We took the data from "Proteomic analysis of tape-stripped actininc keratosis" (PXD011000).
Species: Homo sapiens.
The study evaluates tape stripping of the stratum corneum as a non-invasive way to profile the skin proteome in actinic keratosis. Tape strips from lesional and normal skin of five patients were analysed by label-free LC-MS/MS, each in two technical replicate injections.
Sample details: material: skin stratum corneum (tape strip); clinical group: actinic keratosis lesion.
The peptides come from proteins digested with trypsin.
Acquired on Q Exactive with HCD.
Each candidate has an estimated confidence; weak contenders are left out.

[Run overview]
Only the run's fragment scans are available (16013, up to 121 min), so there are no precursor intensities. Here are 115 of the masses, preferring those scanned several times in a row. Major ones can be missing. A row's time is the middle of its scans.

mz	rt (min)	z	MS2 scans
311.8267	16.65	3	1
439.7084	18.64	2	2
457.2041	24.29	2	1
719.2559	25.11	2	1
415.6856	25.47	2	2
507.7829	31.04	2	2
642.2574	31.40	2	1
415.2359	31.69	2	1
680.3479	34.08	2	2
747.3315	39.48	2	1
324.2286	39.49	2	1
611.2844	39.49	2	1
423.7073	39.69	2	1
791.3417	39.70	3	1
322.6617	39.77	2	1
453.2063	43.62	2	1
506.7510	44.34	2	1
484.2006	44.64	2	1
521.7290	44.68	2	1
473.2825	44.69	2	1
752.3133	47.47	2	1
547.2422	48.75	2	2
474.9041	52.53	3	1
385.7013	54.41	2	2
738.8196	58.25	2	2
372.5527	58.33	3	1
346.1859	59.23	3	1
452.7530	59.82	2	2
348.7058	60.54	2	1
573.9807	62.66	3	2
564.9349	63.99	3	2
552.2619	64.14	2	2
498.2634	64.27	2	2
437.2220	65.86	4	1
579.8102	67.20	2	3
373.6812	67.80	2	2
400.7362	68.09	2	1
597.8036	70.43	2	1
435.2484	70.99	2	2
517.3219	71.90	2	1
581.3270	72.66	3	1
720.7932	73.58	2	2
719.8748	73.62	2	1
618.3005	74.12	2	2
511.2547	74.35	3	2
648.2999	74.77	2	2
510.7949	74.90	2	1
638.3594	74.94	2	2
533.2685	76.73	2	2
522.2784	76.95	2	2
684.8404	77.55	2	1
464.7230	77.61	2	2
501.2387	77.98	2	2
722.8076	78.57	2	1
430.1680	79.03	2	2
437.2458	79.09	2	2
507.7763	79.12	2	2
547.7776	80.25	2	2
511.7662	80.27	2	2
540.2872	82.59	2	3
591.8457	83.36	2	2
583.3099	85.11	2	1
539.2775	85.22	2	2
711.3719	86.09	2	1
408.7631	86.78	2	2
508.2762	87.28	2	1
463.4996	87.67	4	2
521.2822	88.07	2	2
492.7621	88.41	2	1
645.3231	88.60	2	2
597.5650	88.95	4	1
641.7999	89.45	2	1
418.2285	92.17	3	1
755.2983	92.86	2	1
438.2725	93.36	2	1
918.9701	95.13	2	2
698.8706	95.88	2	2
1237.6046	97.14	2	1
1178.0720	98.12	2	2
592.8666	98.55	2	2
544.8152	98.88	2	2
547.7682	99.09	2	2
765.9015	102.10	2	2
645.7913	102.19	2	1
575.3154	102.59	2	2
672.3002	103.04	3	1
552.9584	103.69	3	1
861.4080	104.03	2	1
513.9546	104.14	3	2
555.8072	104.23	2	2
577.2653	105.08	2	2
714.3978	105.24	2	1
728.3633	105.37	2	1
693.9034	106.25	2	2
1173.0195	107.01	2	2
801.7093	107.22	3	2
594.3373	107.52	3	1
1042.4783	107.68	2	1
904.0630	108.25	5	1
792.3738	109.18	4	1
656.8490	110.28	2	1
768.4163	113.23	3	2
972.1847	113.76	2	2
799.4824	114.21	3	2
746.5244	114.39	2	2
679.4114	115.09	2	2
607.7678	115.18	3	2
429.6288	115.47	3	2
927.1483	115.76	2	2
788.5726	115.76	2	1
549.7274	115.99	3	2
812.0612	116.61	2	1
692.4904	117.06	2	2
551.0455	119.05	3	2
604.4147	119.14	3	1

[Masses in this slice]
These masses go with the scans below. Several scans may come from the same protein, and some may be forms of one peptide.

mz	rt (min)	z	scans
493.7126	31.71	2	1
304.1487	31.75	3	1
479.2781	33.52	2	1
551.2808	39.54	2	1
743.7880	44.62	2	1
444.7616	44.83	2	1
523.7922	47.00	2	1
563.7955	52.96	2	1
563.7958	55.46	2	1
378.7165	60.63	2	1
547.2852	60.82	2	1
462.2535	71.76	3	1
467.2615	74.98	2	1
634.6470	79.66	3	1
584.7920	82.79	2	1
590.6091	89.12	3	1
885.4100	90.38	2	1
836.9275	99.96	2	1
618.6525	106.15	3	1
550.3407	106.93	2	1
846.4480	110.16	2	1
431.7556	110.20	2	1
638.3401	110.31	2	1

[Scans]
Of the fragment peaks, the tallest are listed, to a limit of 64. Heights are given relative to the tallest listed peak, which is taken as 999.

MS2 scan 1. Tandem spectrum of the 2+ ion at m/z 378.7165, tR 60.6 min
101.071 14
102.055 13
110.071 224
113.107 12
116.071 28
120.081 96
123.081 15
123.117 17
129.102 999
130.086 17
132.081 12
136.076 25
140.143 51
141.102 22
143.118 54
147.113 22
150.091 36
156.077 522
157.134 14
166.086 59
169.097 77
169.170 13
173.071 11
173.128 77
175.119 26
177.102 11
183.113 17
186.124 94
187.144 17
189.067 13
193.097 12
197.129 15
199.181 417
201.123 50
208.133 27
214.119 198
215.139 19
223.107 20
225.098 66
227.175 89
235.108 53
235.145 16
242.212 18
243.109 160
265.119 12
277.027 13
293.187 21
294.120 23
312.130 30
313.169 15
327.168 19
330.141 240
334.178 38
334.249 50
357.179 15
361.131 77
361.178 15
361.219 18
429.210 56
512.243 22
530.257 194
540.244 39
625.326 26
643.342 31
Top candidate: LLTVSSH - near certain
Identified fragments:
156.08 y(1)+ +H
243.11 y(2)+ +S
330.14 y(3)+ +S
429.21 y(4)+ +V
530.26 y(5)+ +T
643.34 y(6)+ +L
227.18 b(2)+ +LL
225.10 y(2)-H2O+
312.13 y(3)-H2O+
512.24 y(5)-H2O+
625.33 y(6)-H2O+
313.17 y(6)-H2O++
199.18 a(2)+
173.13 int(TV-CO)
183.11 int(TV-H2O)
187.14 int(LT-CO)
197.13 int(LT-H2O)
201.12 int(TV)
215.14 int(LT)
110.07 imm H

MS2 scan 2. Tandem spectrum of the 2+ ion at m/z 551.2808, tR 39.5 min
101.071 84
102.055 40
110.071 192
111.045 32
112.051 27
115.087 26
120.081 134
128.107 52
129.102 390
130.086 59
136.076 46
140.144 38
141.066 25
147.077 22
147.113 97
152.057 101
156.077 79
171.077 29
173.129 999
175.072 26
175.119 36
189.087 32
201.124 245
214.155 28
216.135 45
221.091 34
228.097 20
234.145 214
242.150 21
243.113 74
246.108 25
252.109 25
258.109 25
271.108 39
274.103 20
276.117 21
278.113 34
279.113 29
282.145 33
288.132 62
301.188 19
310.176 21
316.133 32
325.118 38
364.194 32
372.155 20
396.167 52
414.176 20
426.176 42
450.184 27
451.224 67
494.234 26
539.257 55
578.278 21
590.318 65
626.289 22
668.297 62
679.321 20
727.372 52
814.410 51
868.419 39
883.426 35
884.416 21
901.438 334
Top candidate: TVSSHNLESK - near certain
Identified fragments:
147.11 y(1)+ +K
234.15 y(2)+ +S
590.32 y(5)+ +NLE
727.37 y(6)+ +H
364.19 y(6)++
814.41 y(7)+ +S
901.44 y(8)+ +S
451.22 y(8)++
201.12 b(2)+ +TV
626.29 b(6)+
868.42 b(8)+ +LE
129.10 y(1)-H2O+
130.09 y(1)-NH3+
216.14 y(2)-H2O+
883.43 y(8)-H2O+
884.42 y(8)-NH3+
494.23 b(5)-H2O+
173.13 a(2)+
147.08 int(SS-CO)
175.07 int(SS)
252.11 int(HN)
426.18 int(SSHN)
102.06 imm E
110.07 imm H

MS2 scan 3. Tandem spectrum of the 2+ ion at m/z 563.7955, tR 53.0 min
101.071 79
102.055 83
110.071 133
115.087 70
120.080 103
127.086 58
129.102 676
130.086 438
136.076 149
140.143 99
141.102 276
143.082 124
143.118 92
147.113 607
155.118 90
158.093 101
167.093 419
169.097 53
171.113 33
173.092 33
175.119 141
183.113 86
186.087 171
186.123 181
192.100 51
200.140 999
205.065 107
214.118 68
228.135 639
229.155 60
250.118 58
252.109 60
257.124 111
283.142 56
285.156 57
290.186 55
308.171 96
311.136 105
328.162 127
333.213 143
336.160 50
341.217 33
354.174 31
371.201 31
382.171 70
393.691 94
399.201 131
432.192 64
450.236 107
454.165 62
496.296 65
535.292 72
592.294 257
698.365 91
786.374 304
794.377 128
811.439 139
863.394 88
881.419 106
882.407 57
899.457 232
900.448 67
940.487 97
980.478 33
Top candidate: NIIH(+57.02)GSDSVK - likely
Identified fragments:
147.11 y(1)+ +K
333.21 y(3)+ +SV
592.29 y(6)+ +GSD
786.37 y(7)+ +H(+57.02)
393.69 y(7)++
899.46 y(8)+ +I
450.24 y(8)++
228.14 b(2)+ +NI
341.22 b(3)+ +I
794.38 b(7)+
881.42 b(8)+ +S
980.48 b(9)+ +V
129.10 y(1)-H2O+
130.09 y(1)-NH3+
229.16 y(2)-NH3+
863.39 b(8)-H2O+
200.14 a(2)+
252.11 int(H(+57.02)G)
308.17 int(IH(+57.02))
454.17 int(H(+57.02)GSD)
110.07 imm H

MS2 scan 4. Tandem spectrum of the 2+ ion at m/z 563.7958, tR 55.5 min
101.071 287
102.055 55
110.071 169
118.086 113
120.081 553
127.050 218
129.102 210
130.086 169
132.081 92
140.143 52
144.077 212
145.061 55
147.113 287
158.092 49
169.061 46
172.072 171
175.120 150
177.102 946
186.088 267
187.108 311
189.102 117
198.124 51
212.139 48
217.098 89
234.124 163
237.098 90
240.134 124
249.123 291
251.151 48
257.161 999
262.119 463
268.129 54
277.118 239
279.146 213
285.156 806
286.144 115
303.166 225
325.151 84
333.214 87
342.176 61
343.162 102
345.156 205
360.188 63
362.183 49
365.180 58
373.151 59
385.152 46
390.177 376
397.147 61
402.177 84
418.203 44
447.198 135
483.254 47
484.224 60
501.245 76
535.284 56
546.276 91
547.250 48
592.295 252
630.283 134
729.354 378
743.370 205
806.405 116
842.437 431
Top candidate: (+57.02)-NIIHGSDSVK - very likely
Identified fragments:
147.11 y(1)+ +K
333.21 y(3)+ +SV
592.30 y(6)+ +GSD
729.35 y(7)+ +H
365.18 y(7)++
842.44 y(8)+ +I
172.07 b(1)+ +(+57.02)-N
285.16 b(2)+ +I
129.10 y(1)-H2O+
130.09 y(1)-NH3+
268.13 b(2)-NH3+
144.08 a(1)+
257.16 a(2)+
397.15 int(HGSD)
110.07 imm H

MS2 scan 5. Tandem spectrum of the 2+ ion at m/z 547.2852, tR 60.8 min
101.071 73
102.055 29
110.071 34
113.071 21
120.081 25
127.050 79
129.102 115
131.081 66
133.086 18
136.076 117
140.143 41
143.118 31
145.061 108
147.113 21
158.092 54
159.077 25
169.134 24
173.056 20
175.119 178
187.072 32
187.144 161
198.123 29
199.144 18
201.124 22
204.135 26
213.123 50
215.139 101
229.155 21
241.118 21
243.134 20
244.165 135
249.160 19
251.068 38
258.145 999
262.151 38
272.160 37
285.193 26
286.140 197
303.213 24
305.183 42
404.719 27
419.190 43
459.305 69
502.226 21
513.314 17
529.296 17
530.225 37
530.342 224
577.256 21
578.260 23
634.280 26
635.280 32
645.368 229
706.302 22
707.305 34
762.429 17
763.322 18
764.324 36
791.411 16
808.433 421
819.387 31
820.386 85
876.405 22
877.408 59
Top candidate: (+57.02)-DLYDAGVKR - likely; D(+57.02)LYDAGVKR - long shot
The doubt is over which residue is modified.
Identified fragments (first sequence):
175.12 y(1)+ +R
303.21 y(2)+ +K
459.31 y(4)+ +GV
530.34 y(5)+ +A
645.37 y(6)+ +D
808.43 y(7)+ +Y
404.72 y(7)++
173.06 b(1)+ +(+57.02)-D
286.14 b(2)+ +L
158.09 y(1)-NH3+
513.31 y(5)-NH3+
791.41 y(7)-NH3+
145.06 a(1)+
258.15 a(2)+
159.08 int(DA-CO)
187.07 int(DA)
285.19 int(GVK)
136.08 imm Y

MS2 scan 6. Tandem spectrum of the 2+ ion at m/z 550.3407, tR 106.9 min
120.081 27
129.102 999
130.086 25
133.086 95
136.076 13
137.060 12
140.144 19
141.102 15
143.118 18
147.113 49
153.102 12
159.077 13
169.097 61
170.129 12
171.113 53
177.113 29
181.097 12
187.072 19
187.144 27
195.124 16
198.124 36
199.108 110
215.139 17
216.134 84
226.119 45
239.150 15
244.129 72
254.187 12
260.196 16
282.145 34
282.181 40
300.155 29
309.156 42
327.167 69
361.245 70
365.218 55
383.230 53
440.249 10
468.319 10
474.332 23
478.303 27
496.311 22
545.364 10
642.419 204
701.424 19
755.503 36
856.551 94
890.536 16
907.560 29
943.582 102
Top candidate: (+57.02)-VSTLPAITLK - very likely
Identified fragments:
147.11 y(1)+ +K
260.20 y(2)+ +L
361.25 y(3)+ +T
474.33 y(4)+ +I
545.36 y(5)+ +A
642.42 y(6)+ +P
755.50 y(7)+ +L
856.55 y(8)+ +T
943.58 y(9)+ +S
244.13 b(2)+ +(+57.02)-VS
130.09 y(1)-NH3+
226.12 b(2)-H2O+
327.17 b(3)-H2O+
440.25 b(4)-H2O+
129.10 a(1)+
216.13 a(2)+
141.10 int(PA-CO)
169.10 int(PA)
187.14 int(TL-CO)
215.14 int(TL)
282.18 int(LPA)
383.23 int(TLPA)
496.31 int(PAITL)

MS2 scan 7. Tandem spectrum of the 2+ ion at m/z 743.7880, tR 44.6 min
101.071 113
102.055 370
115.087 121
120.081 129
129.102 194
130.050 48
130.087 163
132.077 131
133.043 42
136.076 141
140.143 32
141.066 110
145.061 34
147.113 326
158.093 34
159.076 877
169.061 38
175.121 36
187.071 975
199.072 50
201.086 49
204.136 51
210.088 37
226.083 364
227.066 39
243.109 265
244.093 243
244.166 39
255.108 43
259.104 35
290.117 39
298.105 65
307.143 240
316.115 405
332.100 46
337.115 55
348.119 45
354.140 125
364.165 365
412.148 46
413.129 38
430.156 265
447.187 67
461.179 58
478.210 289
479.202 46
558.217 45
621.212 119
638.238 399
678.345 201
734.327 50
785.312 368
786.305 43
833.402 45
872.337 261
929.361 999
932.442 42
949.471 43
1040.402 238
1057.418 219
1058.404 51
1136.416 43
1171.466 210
Top candidate: DAENQGSFC(+57.02)NGC(+57.02)K - near certain
Identified fragments:
147.11 y(1)+ +K
307.14 y(2)+ +C(+57.02)
364.17 y(3)+ +G
478.21 y(4)+ +N
638.24 y(5)+ +C(+57.02)
785.31 y(6)+ +F
872.34 y(7)+ +S
929.36 y(8)+ +G
1057.42 y(9)+ +Q
1171.47 y(10)+ +N
187.07 b(2)+ +DA
316.12 b(3)+ +E
430.16 b(4)+ +N
558.22 b(5)+ +Q
129.10 y(1)-H2O+
130.09 y(1)-NH3+
290.12 y(2)-NH3+
461.18 y(4)-NH3+
621.21 y(5)-NH3+
1040.40 y(9)-NH3+
169.06 b(2)-H2O+
298.11 b(3)-H2O+
412.15 b(4)-H2O+
413.13 b(4)-NH3+
159.08 a(2)+
145.06 int(GS)
201.09 int(AE)
226.08 int(EN-H2O)
243.11 int(NQ)
244.09 int(EN)
332.10 int(C(+57.02)NG)
101.07 imm Q
102.06 imm E
120.08 imm F
133.04 imm C(cam)

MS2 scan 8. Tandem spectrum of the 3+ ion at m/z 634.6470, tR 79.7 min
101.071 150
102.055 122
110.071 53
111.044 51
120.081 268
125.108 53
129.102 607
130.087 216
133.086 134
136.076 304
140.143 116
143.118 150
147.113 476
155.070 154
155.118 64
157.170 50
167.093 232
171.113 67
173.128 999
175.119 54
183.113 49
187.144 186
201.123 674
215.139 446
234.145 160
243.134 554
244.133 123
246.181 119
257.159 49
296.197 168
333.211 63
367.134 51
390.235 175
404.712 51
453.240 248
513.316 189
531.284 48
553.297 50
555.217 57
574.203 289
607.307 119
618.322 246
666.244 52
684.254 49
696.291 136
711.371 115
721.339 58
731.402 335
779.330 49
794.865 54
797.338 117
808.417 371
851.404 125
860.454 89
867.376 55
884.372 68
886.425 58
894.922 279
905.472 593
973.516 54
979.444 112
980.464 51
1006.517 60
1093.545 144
Top candidate: LSLEGDH(+57.02)STPPSAYGSVK - toss-up; LSLE(+57.02)GDHSTPPSAYGSVK - long shot; LSLEGD(+57.02)HSTPPSAYGSVK - long shot
The doubt is over which residue is modified.
Identified fragments (first sequence):
147.11 y(1)+ +K
246.18 y(2)+ +V
333.21 y(3)+ +S
390.24 y(4)+ +G
553.30 y(5)+ +Y
711.37 y(7)+ +SA
808.42 y(8)+ +P
404.71 y(8)++
905.47 y(9)+ +P
453.24 y(9)++
1006.52 y(10)+ +T
1093.55 y(11)+ +S
794.87 y(15)++
851.40 y(16)++ +L
894.92 y(17)++ +S
201.12 b(2)+ +LS
129.10 y(1)-H2O+
130.09 y(1)-NH3+
607.31 y(6)-NH3+
721.34 y(14)-H2O++
183.11 b(2)-H2O+
296.20 b(3)-H2O+
979.44 b(9)-H2O+
173.13 a(2)+
215.14 int(LE-CO)
243.13 int(LE)
367.13 int(GDH(+57.02))
102.06 imm E
110.07 imm H
136.08 imm Y

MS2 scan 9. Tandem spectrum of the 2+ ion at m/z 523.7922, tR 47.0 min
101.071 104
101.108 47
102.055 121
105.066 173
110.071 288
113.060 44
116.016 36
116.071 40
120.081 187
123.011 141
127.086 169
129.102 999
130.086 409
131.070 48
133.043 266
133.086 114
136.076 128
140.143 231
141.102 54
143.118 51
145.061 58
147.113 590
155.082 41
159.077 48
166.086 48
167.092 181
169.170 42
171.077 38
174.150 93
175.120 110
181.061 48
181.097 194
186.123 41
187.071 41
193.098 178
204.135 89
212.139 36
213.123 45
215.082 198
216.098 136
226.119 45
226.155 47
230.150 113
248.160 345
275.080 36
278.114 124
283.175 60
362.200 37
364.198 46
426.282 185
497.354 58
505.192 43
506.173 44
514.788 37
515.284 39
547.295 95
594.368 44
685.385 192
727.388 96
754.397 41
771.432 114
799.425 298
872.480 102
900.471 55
Top candidate: (+57.02)-RVIVC(+57.02)NTK - toss-up
Identified fragments:
147.11 y(1)+ +K
248.16 y(2)+ +T
362.20 y(3)+ +N
426.28 b(3)+ +(+57.02)-RVI
685.39 b(5)+ +VC(+57.02)
799.43 b(6)+ +N
900.47 b(7)+ +T
129.10 y(1)-H2O+
130.09 y(1)-NH3+
230.15 y(2)-H2O+
771.43 a(6)+
872.48 a(7)+
514.79 parent-H2O++
515.28 parent-NH3++
101.11 imm K
133.04 imm C(cam)

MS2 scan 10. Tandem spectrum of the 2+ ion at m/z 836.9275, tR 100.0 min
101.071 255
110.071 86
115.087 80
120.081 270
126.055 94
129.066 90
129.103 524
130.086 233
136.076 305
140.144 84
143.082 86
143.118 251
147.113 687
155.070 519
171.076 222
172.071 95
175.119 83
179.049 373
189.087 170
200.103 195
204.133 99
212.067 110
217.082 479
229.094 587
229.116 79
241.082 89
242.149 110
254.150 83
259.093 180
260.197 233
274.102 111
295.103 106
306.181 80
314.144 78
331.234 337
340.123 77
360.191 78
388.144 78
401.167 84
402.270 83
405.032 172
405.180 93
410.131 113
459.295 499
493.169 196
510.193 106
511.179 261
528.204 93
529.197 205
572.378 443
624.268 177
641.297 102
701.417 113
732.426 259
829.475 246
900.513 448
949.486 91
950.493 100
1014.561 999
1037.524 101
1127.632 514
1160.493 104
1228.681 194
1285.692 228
Top candidate: TDGNGTINAQELGAALK - near certain
Identified fragments:
147.11 y(1)+ +K
260.20 y(2)+ +L
331.23 y(3)+ +A
402.27 y(4)+ +A
459.30 y(5)+ +G
572.38 y(6)+ +L
701.42 y(7)+ +E
829.48 y(8)+ +Q
900.51 y(9)+ +A
1014.56 y(10)+ +N
1127.63 y(11)+ +I
1228.68 y(12)+ +T
1285.69 y(13)+ +G
217.08 b(2)+ +TD
274.10 b(3)+ +G
388.14 b(4)+ +N
129.10 y(1)-H2O+
130.09 y(1)-NH3+
528.20 b(6)-H2O+
529.20 b(6)-NH3+
641.30 b(7)-H2O+
189.09 a(2)+
115.09 int(AA-CO)
129.07 int(GA)
143.08 int(AA)
172.07 int(GN)
200.10 int(AQ)
229.09 int(GNG)
242.15 int(LGA)
314.14 int(NAQ)
101.07 imm Q

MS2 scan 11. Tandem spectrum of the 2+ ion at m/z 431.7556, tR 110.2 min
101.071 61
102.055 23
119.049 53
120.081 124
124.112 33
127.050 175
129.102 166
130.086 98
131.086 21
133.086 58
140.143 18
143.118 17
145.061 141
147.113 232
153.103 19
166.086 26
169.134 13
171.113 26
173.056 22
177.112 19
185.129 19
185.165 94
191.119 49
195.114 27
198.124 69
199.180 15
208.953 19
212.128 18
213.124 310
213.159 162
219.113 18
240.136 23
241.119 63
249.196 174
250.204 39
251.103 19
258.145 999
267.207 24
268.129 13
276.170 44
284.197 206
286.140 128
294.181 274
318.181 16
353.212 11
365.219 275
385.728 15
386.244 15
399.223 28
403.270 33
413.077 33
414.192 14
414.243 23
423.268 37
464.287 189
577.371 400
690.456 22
Top candidate: (+57.02)-DILVAFK - likely; D(+57.02)ILVAFK - long shot
The doubt is over which residue is modified.
Identified fragments (first sequence):
147.11 y(1)+ +K
294.18 y(2)+ +F
365.22 y(3)+ +A
464.29 y(4)+ +V
577.37 y(5)+ +L
690.46 y(6)+ +I
173.06 b(1)+ +(+57.02)-D
286.14 b(2)+ +I
399.22 b(3)+ +L
129.10 y(1)-H2O+
130.09 y(1)-NH3+
276.17 y(2)-H2O+
268.13 b(2)-H2O+
145.06 a(1)+
258.15 a(2)+
143.12 int(VA-CO)
171.11 int(VA)
185.17 int(LV-CO)
191.12 int(AF-CO)
213.16 int(LV)
219.11 int(AF)
284.20 int(LVA)
318.18 int(VAF)
120.08 imm F

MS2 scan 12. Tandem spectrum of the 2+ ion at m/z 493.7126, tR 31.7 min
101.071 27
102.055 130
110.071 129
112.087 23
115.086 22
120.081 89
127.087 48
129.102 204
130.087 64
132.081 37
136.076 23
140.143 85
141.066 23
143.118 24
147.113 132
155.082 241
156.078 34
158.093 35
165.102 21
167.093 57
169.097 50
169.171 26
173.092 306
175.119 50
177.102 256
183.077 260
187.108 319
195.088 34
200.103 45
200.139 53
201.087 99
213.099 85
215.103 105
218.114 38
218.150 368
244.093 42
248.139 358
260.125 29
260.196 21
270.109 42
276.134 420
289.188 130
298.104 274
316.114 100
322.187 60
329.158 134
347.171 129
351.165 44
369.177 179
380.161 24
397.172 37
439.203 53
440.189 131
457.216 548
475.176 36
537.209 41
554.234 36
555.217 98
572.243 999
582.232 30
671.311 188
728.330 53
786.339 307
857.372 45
Top candidate: EADVDQD(-18.01)GR - very likely
Identified fragments:
175.12 y(1)+ +R
329.16 y(3)+ +D(-18.01)G
457.22 y(4)+ +Q
572.24 y(5)+ +D
671.31 y(6)+ +V
786.34 y(7)+ +D
857.37 y(8)+ +A
201.09 b(2)+ +EA
316.11 b(3)+ +D
158.09 y(1)-NH3+
439.20 y(4)-H2O+
440.19 y(4)-NH3+
554.23 y(5)-H2O+
555.22 y(5)-NH3+
183.08 b(2)-H2O+
298.10 b(3)-H2O+
397.17 b(4)-H2O+
102.06 a(1)+
173.09 a(2)+
187.11 int(DV-CO)
215.10 int(DV)
244.09 int(DQ)
101.07 imm Q
112.09 imm R-NH3

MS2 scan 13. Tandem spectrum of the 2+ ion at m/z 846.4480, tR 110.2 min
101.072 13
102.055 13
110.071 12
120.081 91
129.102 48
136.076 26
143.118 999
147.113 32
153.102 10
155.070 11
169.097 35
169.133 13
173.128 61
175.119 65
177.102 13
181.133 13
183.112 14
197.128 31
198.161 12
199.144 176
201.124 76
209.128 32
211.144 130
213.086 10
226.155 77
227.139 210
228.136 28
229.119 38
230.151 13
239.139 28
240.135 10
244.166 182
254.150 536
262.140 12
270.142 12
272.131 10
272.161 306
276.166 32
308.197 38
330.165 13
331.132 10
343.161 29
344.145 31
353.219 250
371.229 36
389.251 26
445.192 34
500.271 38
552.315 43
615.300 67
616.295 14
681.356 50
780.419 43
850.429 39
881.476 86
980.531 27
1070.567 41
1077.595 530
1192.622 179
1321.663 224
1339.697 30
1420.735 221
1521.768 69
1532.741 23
Top candidate: (+57.02)-LTVEDPVTVEYITR - very likely
Identified fragments:
175.12 y(1)+ +R
276.17 y(2)+ +T
389.25 y(3)+ +I
552.32 y(4)+ +Y
681.36 y(5)+ +E
780.42 y(6)+ +V
881.48 y(7)+ +T
980.53 y(8)+ +V
1077.60 y(9)+ +P
1192.62 y(10)+ +D
1321.66 y(11)+ +E
1420.74 y(12)+ +V
1521.77 y(13)+ +T
272.16 b(2)+ +(+57.02)-LT
371.23 b(3)+ +V
500.27 b(4)+ +E
615.30 b(5)+ +D
254.15 b(2)-H2O+
353.22 b(3)-H2O+
143.12 a(1)+
244.17 a(2)+
169.13 int(PV-CO)
173.13 int(TV-CO)
183.11 int(TV-H2O)
197.13 int(PV)
201.12 int(TV)
213.09 int(DP)
229.12 int(VE)
330.17 int(TVE)
344.15 int(VED)
445.19 int(TVED)
102.06 imm E
136.08 imm Y

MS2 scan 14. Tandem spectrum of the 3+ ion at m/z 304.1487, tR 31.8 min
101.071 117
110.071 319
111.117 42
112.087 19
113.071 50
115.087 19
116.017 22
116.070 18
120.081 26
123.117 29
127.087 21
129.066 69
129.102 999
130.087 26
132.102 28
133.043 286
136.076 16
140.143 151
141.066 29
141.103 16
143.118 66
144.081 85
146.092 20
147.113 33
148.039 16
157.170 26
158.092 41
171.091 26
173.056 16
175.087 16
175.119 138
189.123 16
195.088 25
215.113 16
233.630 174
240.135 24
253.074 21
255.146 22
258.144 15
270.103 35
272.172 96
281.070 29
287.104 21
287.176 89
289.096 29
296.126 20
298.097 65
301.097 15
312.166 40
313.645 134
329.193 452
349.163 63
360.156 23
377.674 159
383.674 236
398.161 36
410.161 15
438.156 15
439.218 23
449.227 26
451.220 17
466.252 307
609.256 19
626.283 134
Top candidate: (+57.02)-VGAC(+57.02)HGPR - very likely
Identified fragments:
175.12 y(1)+ +R
272.17 y(2)+ +P
329.19 y(3)+ +G
466.25 y(4)+ +H
233.63 y(4)++
626.28 y(5)+ +C(+57.02)
313.65 y(5)++
349.16 y(6)++ +A
377.67 y(7)++ +G
158.09 y(1)-NH3+
255.15 y(2)-NH3+
312.17 y(3)-NH3+
449.23 y(4)-NH3+
609.26 y(5)-NH3+
129.10 a(1)+
101.07 int(GA-CO)
129.07 int(GA)
195.09 int(HG)
270.10 int(C(+57.02)H-CO)
289.10 int(GAC(+57.02))
298.10 int(C(+57.02)H)
110.07 imm H
112.09 imm R-NH3
133.04 imm C(cam)

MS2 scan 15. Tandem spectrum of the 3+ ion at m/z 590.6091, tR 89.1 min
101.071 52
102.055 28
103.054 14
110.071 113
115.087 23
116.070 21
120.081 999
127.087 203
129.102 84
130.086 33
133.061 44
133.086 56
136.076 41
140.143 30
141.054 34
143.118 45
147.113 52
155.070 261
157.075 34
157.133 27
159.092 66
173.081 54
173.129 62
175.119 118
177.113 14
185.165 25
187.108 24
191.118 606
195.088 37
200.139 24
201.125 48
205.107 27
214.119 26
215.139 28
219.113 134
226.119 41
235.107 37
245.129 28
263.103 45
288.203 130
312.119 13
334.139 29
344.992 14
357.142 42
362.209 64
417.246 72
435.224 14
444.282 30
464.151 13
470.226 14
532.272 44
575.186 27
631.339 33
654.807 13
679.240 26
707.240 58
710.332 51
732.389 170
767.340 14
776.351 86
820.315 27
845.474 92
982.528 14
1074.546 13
Top candidate: AFDQD(-18.01)GDGHITVDELR - toss-up; AFDQDGD(-18.01)GHITVDELR - toss-up
The doubt is over which residue is modified.
Identified fragments (first sequence):
175.12 y(1)+ +R
288.20 y(2)+ +L
417.25 y(3)+ +E
532.27 y(4)+ +D
631.34 y(5)+ +V
732.39 y(6)+ +T
845.47 y(7)+ +I
982.53 y(8)+ +H
654.81 y(12)++
776.35 y(14)++ +DQ
219.11 b(2)+ +AF
334.14 b(3)+ +D
710.33 y(13)-NH3++
767.34 y(14)-H2O++
191.12 a(2)+
173.13 int(TV-CO)
195.09 int(GH)
201.13 int(TV)
215.14 int(IT)
235.11 int(FD-CO)
263.10 int(FD)
101.07 imm Q
102.06 imm E
110.07 imm H
120.08 imm F

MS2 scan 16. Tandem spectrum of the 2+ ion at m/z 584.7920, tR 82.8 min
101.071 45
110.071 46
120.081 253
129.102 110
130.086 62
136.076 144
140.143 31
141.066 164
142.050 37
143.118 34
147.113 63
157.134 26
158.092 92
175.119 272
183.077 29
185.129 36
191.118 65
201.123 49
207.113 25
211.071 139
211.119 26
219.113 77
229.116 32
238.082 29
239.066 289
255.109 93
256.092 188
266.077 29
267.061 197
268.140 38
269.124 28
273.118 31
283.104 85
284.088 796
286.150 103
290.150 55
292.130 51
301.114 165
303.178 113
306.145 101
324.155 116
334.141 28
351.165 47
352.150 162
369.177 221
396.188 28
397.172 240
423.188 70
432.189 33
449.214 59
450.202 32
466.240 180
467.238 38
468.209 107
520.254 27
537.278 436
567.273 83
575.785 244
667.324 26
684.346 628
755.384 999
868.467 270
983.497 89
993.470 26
Top candidate: (+57.02)-QDIAFAYQR - likely
Identified fragments:
175.12 y(1)+ +R
303.18 y(2)+ +Q
466.24 y(3)+ +Y
537.28 y(4)+ +A
684.35 y(5)+ +F
755.38 y(6)+ +A
868.47 y(7)+ +I
983.50 y(8)+ +D
301.11 b(2)+ +(+57.02)-QD
286.15 y(2)-NH3+
449.21 y(3)-NH3+
520.25 y(4)-NH3+
667.32 y(5)-NH3+
283.10 b(2)-H2O+
284.09 b(2)-NH3+
396.19 b(3)-H2O+
397.17 b(3)-NH3+
468.21 b(4)-NH3+
158.09 a(1)+
273.12 a(2)+
575.79 parent-H2O++
157.13 int(IA-CO)
185.13 int(IA)
191.12 int(AF-CO)
219.11 int(AF)
290.15 int(AFA)
292.13 int(YQ)
101.07 imm Q
120.08 imm F
136.08 imm Y

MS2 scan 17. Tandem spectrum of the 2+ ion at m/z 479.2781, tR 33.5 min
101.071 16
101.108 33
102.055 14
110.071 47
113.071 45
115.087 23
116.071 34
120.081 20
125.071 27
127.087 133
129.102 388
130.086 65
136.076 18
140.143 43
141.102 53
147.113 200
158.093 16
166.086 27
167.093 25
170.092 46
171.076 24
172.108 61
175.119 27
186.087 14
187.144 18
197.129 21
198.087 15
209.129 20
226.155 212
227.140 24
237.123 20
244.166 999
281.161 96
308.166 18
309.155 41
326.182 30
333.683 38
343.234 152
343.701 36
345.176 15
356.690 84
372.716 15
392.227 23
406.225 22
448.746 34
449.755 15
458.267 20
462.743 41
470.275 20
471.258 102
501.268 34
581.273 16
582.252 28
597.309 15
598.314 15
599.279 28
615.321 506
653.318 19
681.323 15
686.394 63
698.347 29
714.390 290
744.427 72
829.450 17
Top candidate: (+57.02)-RKGTDVPK - very likely
Identified fragments:
147.11 y(1)+ +K
244.17 y(2)+ +P
343.23 y(3)+ +V
744.43 y(7)+
372.72 y(7)++
615.32 b(5)+
308.17 b(5)++
714.39 b(6)+ +V
406.23 b(7)++ +P
129.10 y(1)-H2O+
130.09 y(1)-NH3+
226.16 y(2)-H2O+
227.14 y(2)-NH3+
598.31 y(6)-H2O+
597.31 b(5)-H2O+
686.39 a(6)+
470.28 parent-H2O++
197.13 int(VP)
101.11 imm K

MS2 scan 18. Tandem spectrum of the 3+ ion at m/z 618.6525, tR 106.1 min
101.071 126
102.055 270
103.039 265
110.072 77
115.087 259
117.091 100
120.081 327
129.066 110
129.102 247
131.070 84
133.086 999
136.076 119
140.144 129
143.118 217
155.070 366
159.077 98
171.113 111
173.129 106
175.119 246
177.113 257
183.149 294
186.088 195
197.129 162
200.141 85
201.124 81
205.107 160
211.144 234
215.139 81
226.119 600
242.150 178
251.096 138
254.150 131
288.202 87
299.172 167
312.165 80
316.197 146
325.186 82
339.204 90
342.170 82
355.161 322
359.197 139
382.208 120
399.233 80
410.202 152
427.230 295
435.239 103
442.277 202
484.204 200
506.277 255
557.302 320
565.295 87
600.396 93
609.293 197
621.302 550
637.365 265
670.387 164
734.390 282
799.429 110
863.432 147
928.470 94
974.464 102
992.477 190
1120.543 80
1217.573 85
Top candidate: AGLGQPLPQEELDAM(+15.99)IR - near certain
Identified fragments:
175.12 y(1)+ +R
288.20 y(2)+ +I
435.24 y(3)+ +M(+15.99)
506.28 y(4)+ +A
621.30 y(5)+ +D
734.39 y(6)+ +L
863.43 y(7)+ +E
992.48 y(8)+ +E
1217.57 y(10)+ +PQ
609.29 y(10)++
129.07 b(2)+ +AG
242.15 b(3)+ +L
299.17 b(4)+ +G
427.23 b(5)+ +Q
637.37 b(7)+ +PL
442.28 y(4)-CH4SO+
557.30 y(5)-CH4SO+
670.39 y(6)-CH4SO+
799.43 y(7)-CH4SO+
928.47 y(8)-CH4SO+
974.46 y(8)-H2O+
410.20 b(5)-NH3+
101.07 a(2)+
399.23 a(5)+
339.20 int(QPL)
355.16 int(PQE)
484.20 int(PQEE)
565.30 int(PLPQE)
102.06 imm E

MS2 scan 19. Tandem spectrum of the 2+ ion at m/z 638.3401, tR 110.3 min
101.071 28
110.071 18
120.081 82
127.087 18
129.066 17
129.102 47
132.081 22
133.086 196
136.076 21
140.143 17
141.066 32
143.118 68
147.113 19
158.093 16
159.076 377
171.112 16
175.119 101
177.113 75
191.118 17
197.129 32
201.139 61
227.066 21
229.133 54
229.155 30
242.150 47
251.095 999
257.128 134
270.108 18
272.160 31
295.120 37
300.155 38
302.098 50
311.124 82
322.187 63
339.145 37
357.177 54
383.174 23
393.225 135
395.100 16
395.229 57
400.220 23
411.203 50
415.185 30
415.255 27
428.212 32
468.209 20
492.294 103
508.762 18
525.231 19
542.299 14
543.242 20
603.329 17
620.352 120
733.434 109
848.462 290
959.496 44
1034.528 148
Top candidate: AGLE(+57.02)DLQVAFR - very likely
Identified fragments:
175.12 y(1)+ +R
322.19 y(2)+ +F
393.23 y(3)+ +A
492.29 y(4)+ +V
620.35 y(5)+ +Q
733.43 y(6)+ +L
848.46 y(7)+ +D
1034.53 y(8)+ +E(+57.02)
129.07 b(2)+ +AG
242.15 b(3)+ +L
428.21 b(4)+ +E(+57.02)
543.24 b(5)+ +D
158.09 y(1)-NH3+
603.33 y(5)-NH3+
508.76 y(8)-H2O++
525.23 b(5)-H2O+
101.07 a(2)+
400.22 a(4)+
357.18 int(GLE(+57.02))
415.19 int(LE(+57.02)D)
120.08 imm F

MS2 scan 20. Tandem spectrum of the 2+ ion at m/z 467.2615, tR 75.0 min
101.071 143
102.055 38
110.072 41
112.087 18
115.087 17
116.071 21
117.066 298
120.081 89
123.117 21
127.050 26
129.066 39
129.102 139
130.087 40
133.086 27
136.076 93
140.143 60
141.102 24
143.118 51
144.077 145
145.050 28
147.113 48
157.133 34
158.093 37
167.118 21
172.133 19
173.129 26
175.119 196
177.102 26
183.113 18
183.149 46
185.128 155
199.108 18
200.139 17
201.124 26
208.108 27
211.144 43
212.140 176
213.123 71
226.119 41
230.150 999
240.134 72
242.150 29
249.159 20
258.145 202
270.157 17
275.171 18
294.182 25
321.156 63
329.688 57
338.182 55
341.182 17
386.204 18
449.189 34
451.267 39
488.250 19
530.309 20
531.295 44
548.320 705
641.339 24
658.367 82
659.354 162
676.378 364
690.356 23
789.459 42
Top candidate: (+57.02)-SLQPLYR - very likely
Identified fragments:
175.12 y(1)+ +R
338.18 y(2)+ +Y
451.27 y(3)+ +L
548.32 y(4)+ +P
676.38 y(5)+ +Q
789.46 y(6)+ +L
258.15 b(2)+ +(+57.02)-SL
386.20 b(3)+ +Q
158.09 y(1)-NH3+
321.16 y(2)-NH3+
530.31 y(4)-H2O+
531.30 y(4)-NH3+
659.35 y(5)-NH3+
240.13 b(2)-H2O+
117.07 a(1)+
230.15 a(2)+
183.15 int(PL-CO)
211.14 int(PL)
226.12 int(QP)
242.15 int(LQ)
101.07 imm Q
112.09 imm R-NH3
136.08 imm Y

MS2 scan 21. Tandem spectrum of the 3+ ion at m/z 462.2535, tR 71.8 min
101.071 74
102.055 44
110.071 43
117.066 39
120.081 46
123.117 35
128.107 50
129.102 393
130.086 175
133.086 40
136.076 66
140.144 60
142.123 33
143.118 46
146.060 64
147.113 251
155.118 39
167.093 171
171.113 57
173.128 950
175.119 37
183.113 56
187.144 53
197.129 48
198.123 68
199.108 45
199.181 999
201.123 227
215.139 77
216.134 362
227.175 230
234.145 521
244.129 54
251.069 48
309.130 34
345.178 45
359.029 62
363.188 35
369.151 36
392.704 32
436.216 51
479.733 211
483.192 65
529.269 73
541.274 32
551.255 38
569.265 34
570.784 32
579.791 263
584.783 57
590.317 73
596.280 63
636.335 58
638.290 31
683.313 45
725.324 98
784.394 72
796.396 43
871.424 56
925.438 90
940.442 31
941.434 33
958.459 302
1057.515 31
Against scan 2, the neutral mass is about 283.19 Da heavier. Recurring here: that scan's y(1)+, y(2)+ and y(5)+.
Top candidate: LLTVSSH(+57.02)NLESK - very likely
Identified fragments:
147.11 y(1)+ +K
234.15 y(2)+ +S
363.19 y(3)+ +E
590.32 y(5)+ +NL
784.39 y(6)+ +H(+57.02)
392.70 y(6)++
871.42 y(7)+ +S
436.22 y(7)++
958.46 y(8)+ +S
479.73 y(8)++
1057.52 y(9)+ +V
529.27 y(9)++
579.79 y(10)++ +T
636.34 y(11)++ +L
227.18 b(2)+ +LL
129.10 y(1)-H2O+
130.09 y(1)-NH3+
216.13 y(2)-H2O+
345.18 y(3)-H2O+
940.44 y(8)-H2O+
941.43 y(8)-NH3+
570.78 y(10)-H2O++
199.18 a(2)+
173.13 int(TV-CO)
183.11 int(TV-H2O)
187.14 int(LT-CO)
197.13 int(LT-H2O)
201.12 int(TV)
215.14 int(LT)
309.13 int(H(+57.02)N)
369.15 int(SSH(+57.02))
483.19 int(SSH(+57.02)N)
551.26 int(H(+57.02)NLE)
102.06 imm E
110.07 imm H

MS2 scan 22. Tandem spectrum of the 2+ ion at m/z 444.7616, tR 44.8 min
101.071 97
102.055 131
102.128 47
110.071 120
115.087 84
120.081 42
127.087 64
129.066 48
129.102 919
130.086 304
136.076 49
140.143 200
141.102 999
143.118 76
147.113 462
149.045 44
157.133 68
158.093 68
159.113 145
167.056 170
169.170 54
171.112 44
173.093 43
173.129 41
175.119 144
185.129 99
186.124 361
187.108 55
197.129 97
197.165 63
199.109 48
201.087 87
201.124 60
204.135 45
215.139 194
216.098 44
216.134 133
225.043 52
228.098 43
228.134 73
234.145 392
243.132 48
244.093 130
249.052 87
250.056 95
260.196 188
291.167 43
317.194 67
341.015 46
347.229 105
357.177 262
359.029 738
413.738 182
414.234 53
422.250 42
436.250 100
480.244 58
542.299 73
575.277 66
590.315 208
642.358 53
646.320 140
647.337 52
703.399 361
Top candidate: (+57.02)-KLNEISK - very likely; K(+57.02)LNEISK - long shot
The doubt is over which residue is modified.
Identified fragments (first sequence):
147.11 y(1)+ +K
234.15 y(2)+ +S
347.23 y(3)+ +I
590.32 y(5)+ +NE
703.40 y(6)+ +L
186.12 b(1)+ +(+57.02)-K
542.30 b(4)+ +LNE
129.10 y(1)-H2O+
130.09 y(1)-NH3+
216.13 y(2)-H2O+
436.25 parent-NH3++
357.18 int(LNE)
102.06 imm E

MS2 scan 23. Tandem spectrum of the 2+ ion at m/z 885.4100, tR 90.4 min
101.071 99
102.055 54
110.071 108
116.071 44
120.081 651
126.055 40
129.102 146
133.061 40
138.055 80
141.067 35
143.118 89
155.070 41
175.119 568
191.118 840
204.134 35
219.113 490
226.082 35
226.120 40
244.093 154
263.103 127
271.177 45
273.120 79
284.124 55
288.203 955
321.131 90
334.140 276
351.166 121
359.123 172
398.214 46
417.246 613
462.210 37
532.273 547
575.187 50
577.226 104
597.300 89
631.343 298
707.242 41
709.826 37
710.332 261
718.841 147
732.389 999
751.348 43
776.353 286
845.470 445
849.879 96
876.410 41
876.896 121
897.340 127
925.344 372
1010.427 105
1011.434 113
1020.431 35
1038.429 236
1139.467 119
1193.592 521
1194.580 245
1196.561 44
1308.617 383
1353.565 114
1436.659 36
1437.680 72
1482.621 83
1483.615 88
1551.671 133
Top candidate: AFDQDGD(-18.01)GHITVDELR - very likely
Identified fragments:
175.12 y(1)+ +R
288.20 y(2)+ +L
417.25 y(3)+ +E
532.27 y(4)+ +D
631.34 y(5)+ +V
732.39 y(6)+ +T
845.47 y(7)+ +I
1193.59 y(11)+
597.30 y(11)++
1308.62 y(12)+ +D
718.84 y(13)++ +Q
776.35 y(14)++ +D
219.11 b(2)+ +AF
334.14 b(3)+ +D
577.23 b(5)+ +QD
925.34 b(9)+
1038.43 b(10)+ +I
1139.47 b(11)+ +T
1353.57 b(13)+ +VD
1482.62 b(14)+ +E
271.18 y(2)-NH3+
710.33 y(13)-NH3++
191.12 a(2)+
1010.43 a(10)+
876.41 parent-H2O++
876.90 parent-NH3++
244.09 int(DQ)
263.10 int(FD)
101.07 imm Q
102.06 imm E
110.07 imm H
120.08 imm F
1011.43 a(10)+ 13C
1483.62 b(14)+ 13C

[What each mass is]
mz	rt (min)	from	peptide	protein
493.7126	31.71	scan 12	EADVDQD(-18.01)GR	CALML5
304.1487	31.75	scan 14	(+57.02)-VGAC(+57.02)HGPR	PSAPL1
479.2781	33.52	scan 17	(+57.02)-RKGTDVPK	ANXA2 (or a close relative)
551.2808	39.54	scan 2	TVSSHNLESK	PSAPL1
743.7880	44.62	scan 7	DAENQGSFC(+57.02)NGC(+57.02)K	PSAPL1
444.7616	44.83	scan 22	(+57.02)-KLNEISK (site uncertain)	LGALS3 (or a close relative)
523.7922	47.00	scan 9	(+57.02)-RVIVC(+57.02)NTK (only a guess)	LGALS3, if the peptide is right
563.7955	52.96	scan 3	NIIH(+57.02)GSDSVK (uncertain)	NME2 (or a close relative), if the peptide is right
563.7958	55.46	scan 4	(+57.02)-NIIHGSDSVK	NME2 (or a close relative)
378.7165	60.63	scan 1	LLTVSSH	PSAPL1
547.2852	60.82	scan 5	(+57.02)-DLYDAGVKR (site uncertain)	ANXA2 (or a close relative)
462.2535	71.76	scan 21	LLTVSSH(+57.02)NLESK	PSAPL1
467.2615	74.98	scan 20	(+57.02)-SLQPLYR	DNASE2
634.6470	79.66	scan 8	LSLEGDH(+57.02)STPPSAYGSVK (uncertain)	ANXA2 (or a close relative), if the peptide is right
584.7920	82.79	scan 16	(+57.02)-QDIAFAYQR (uncertain)	ANXA2, if the peptide is right
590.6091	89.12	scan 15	AFDQD(-18.01)GDGHITVDELR (site uncertain)	CALML5
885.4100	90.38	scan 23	AFDQDGD(-18.01)GHITVDELR	CALML5
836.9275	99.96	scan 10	TDGNGTINAQELGAALK	CALML5
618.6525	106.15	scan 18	AGLGQPLPQEELDAM(+15.99)IR	CALML5
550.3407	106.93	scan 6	(+57.02)-VSTLPAITLK	CTSD
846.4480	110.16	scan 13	(+57.02)-LTVEDPVTVEYITR	PSMA7 (or a close relative)
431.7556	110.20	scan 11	(+57.02)-DILVAFK (site uncertain)	PSAPL1
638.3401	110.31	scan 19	AGLE(+57.02)DLQVAFR	CALML5

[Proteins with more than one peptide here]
- Scans 1, 2, 7, 11, 14 and 21: 6 peptides of Proactivator polypeptide-like 1 (PSAPL1, Q6NUJ1). These scans cover residues 388-400, 402-413, 418-424 and 466-473 of its 521 residues.
- Scans 5 and 17: 2 peptides of Annexin A2 (ANXA2, P07355). These scans cover residues 197-212 of its 339 residues. Each could also come from a close relative. Scans 8 and 16 may belong here too.
- Scans 10, 12, 15, 18, 19 and 23: 5 peptides of Calmodulin-like protein 5 (CALML5, Q9NZT1). These scans cover residues 22-38, 78-104 and 108-133 of its 146 residues.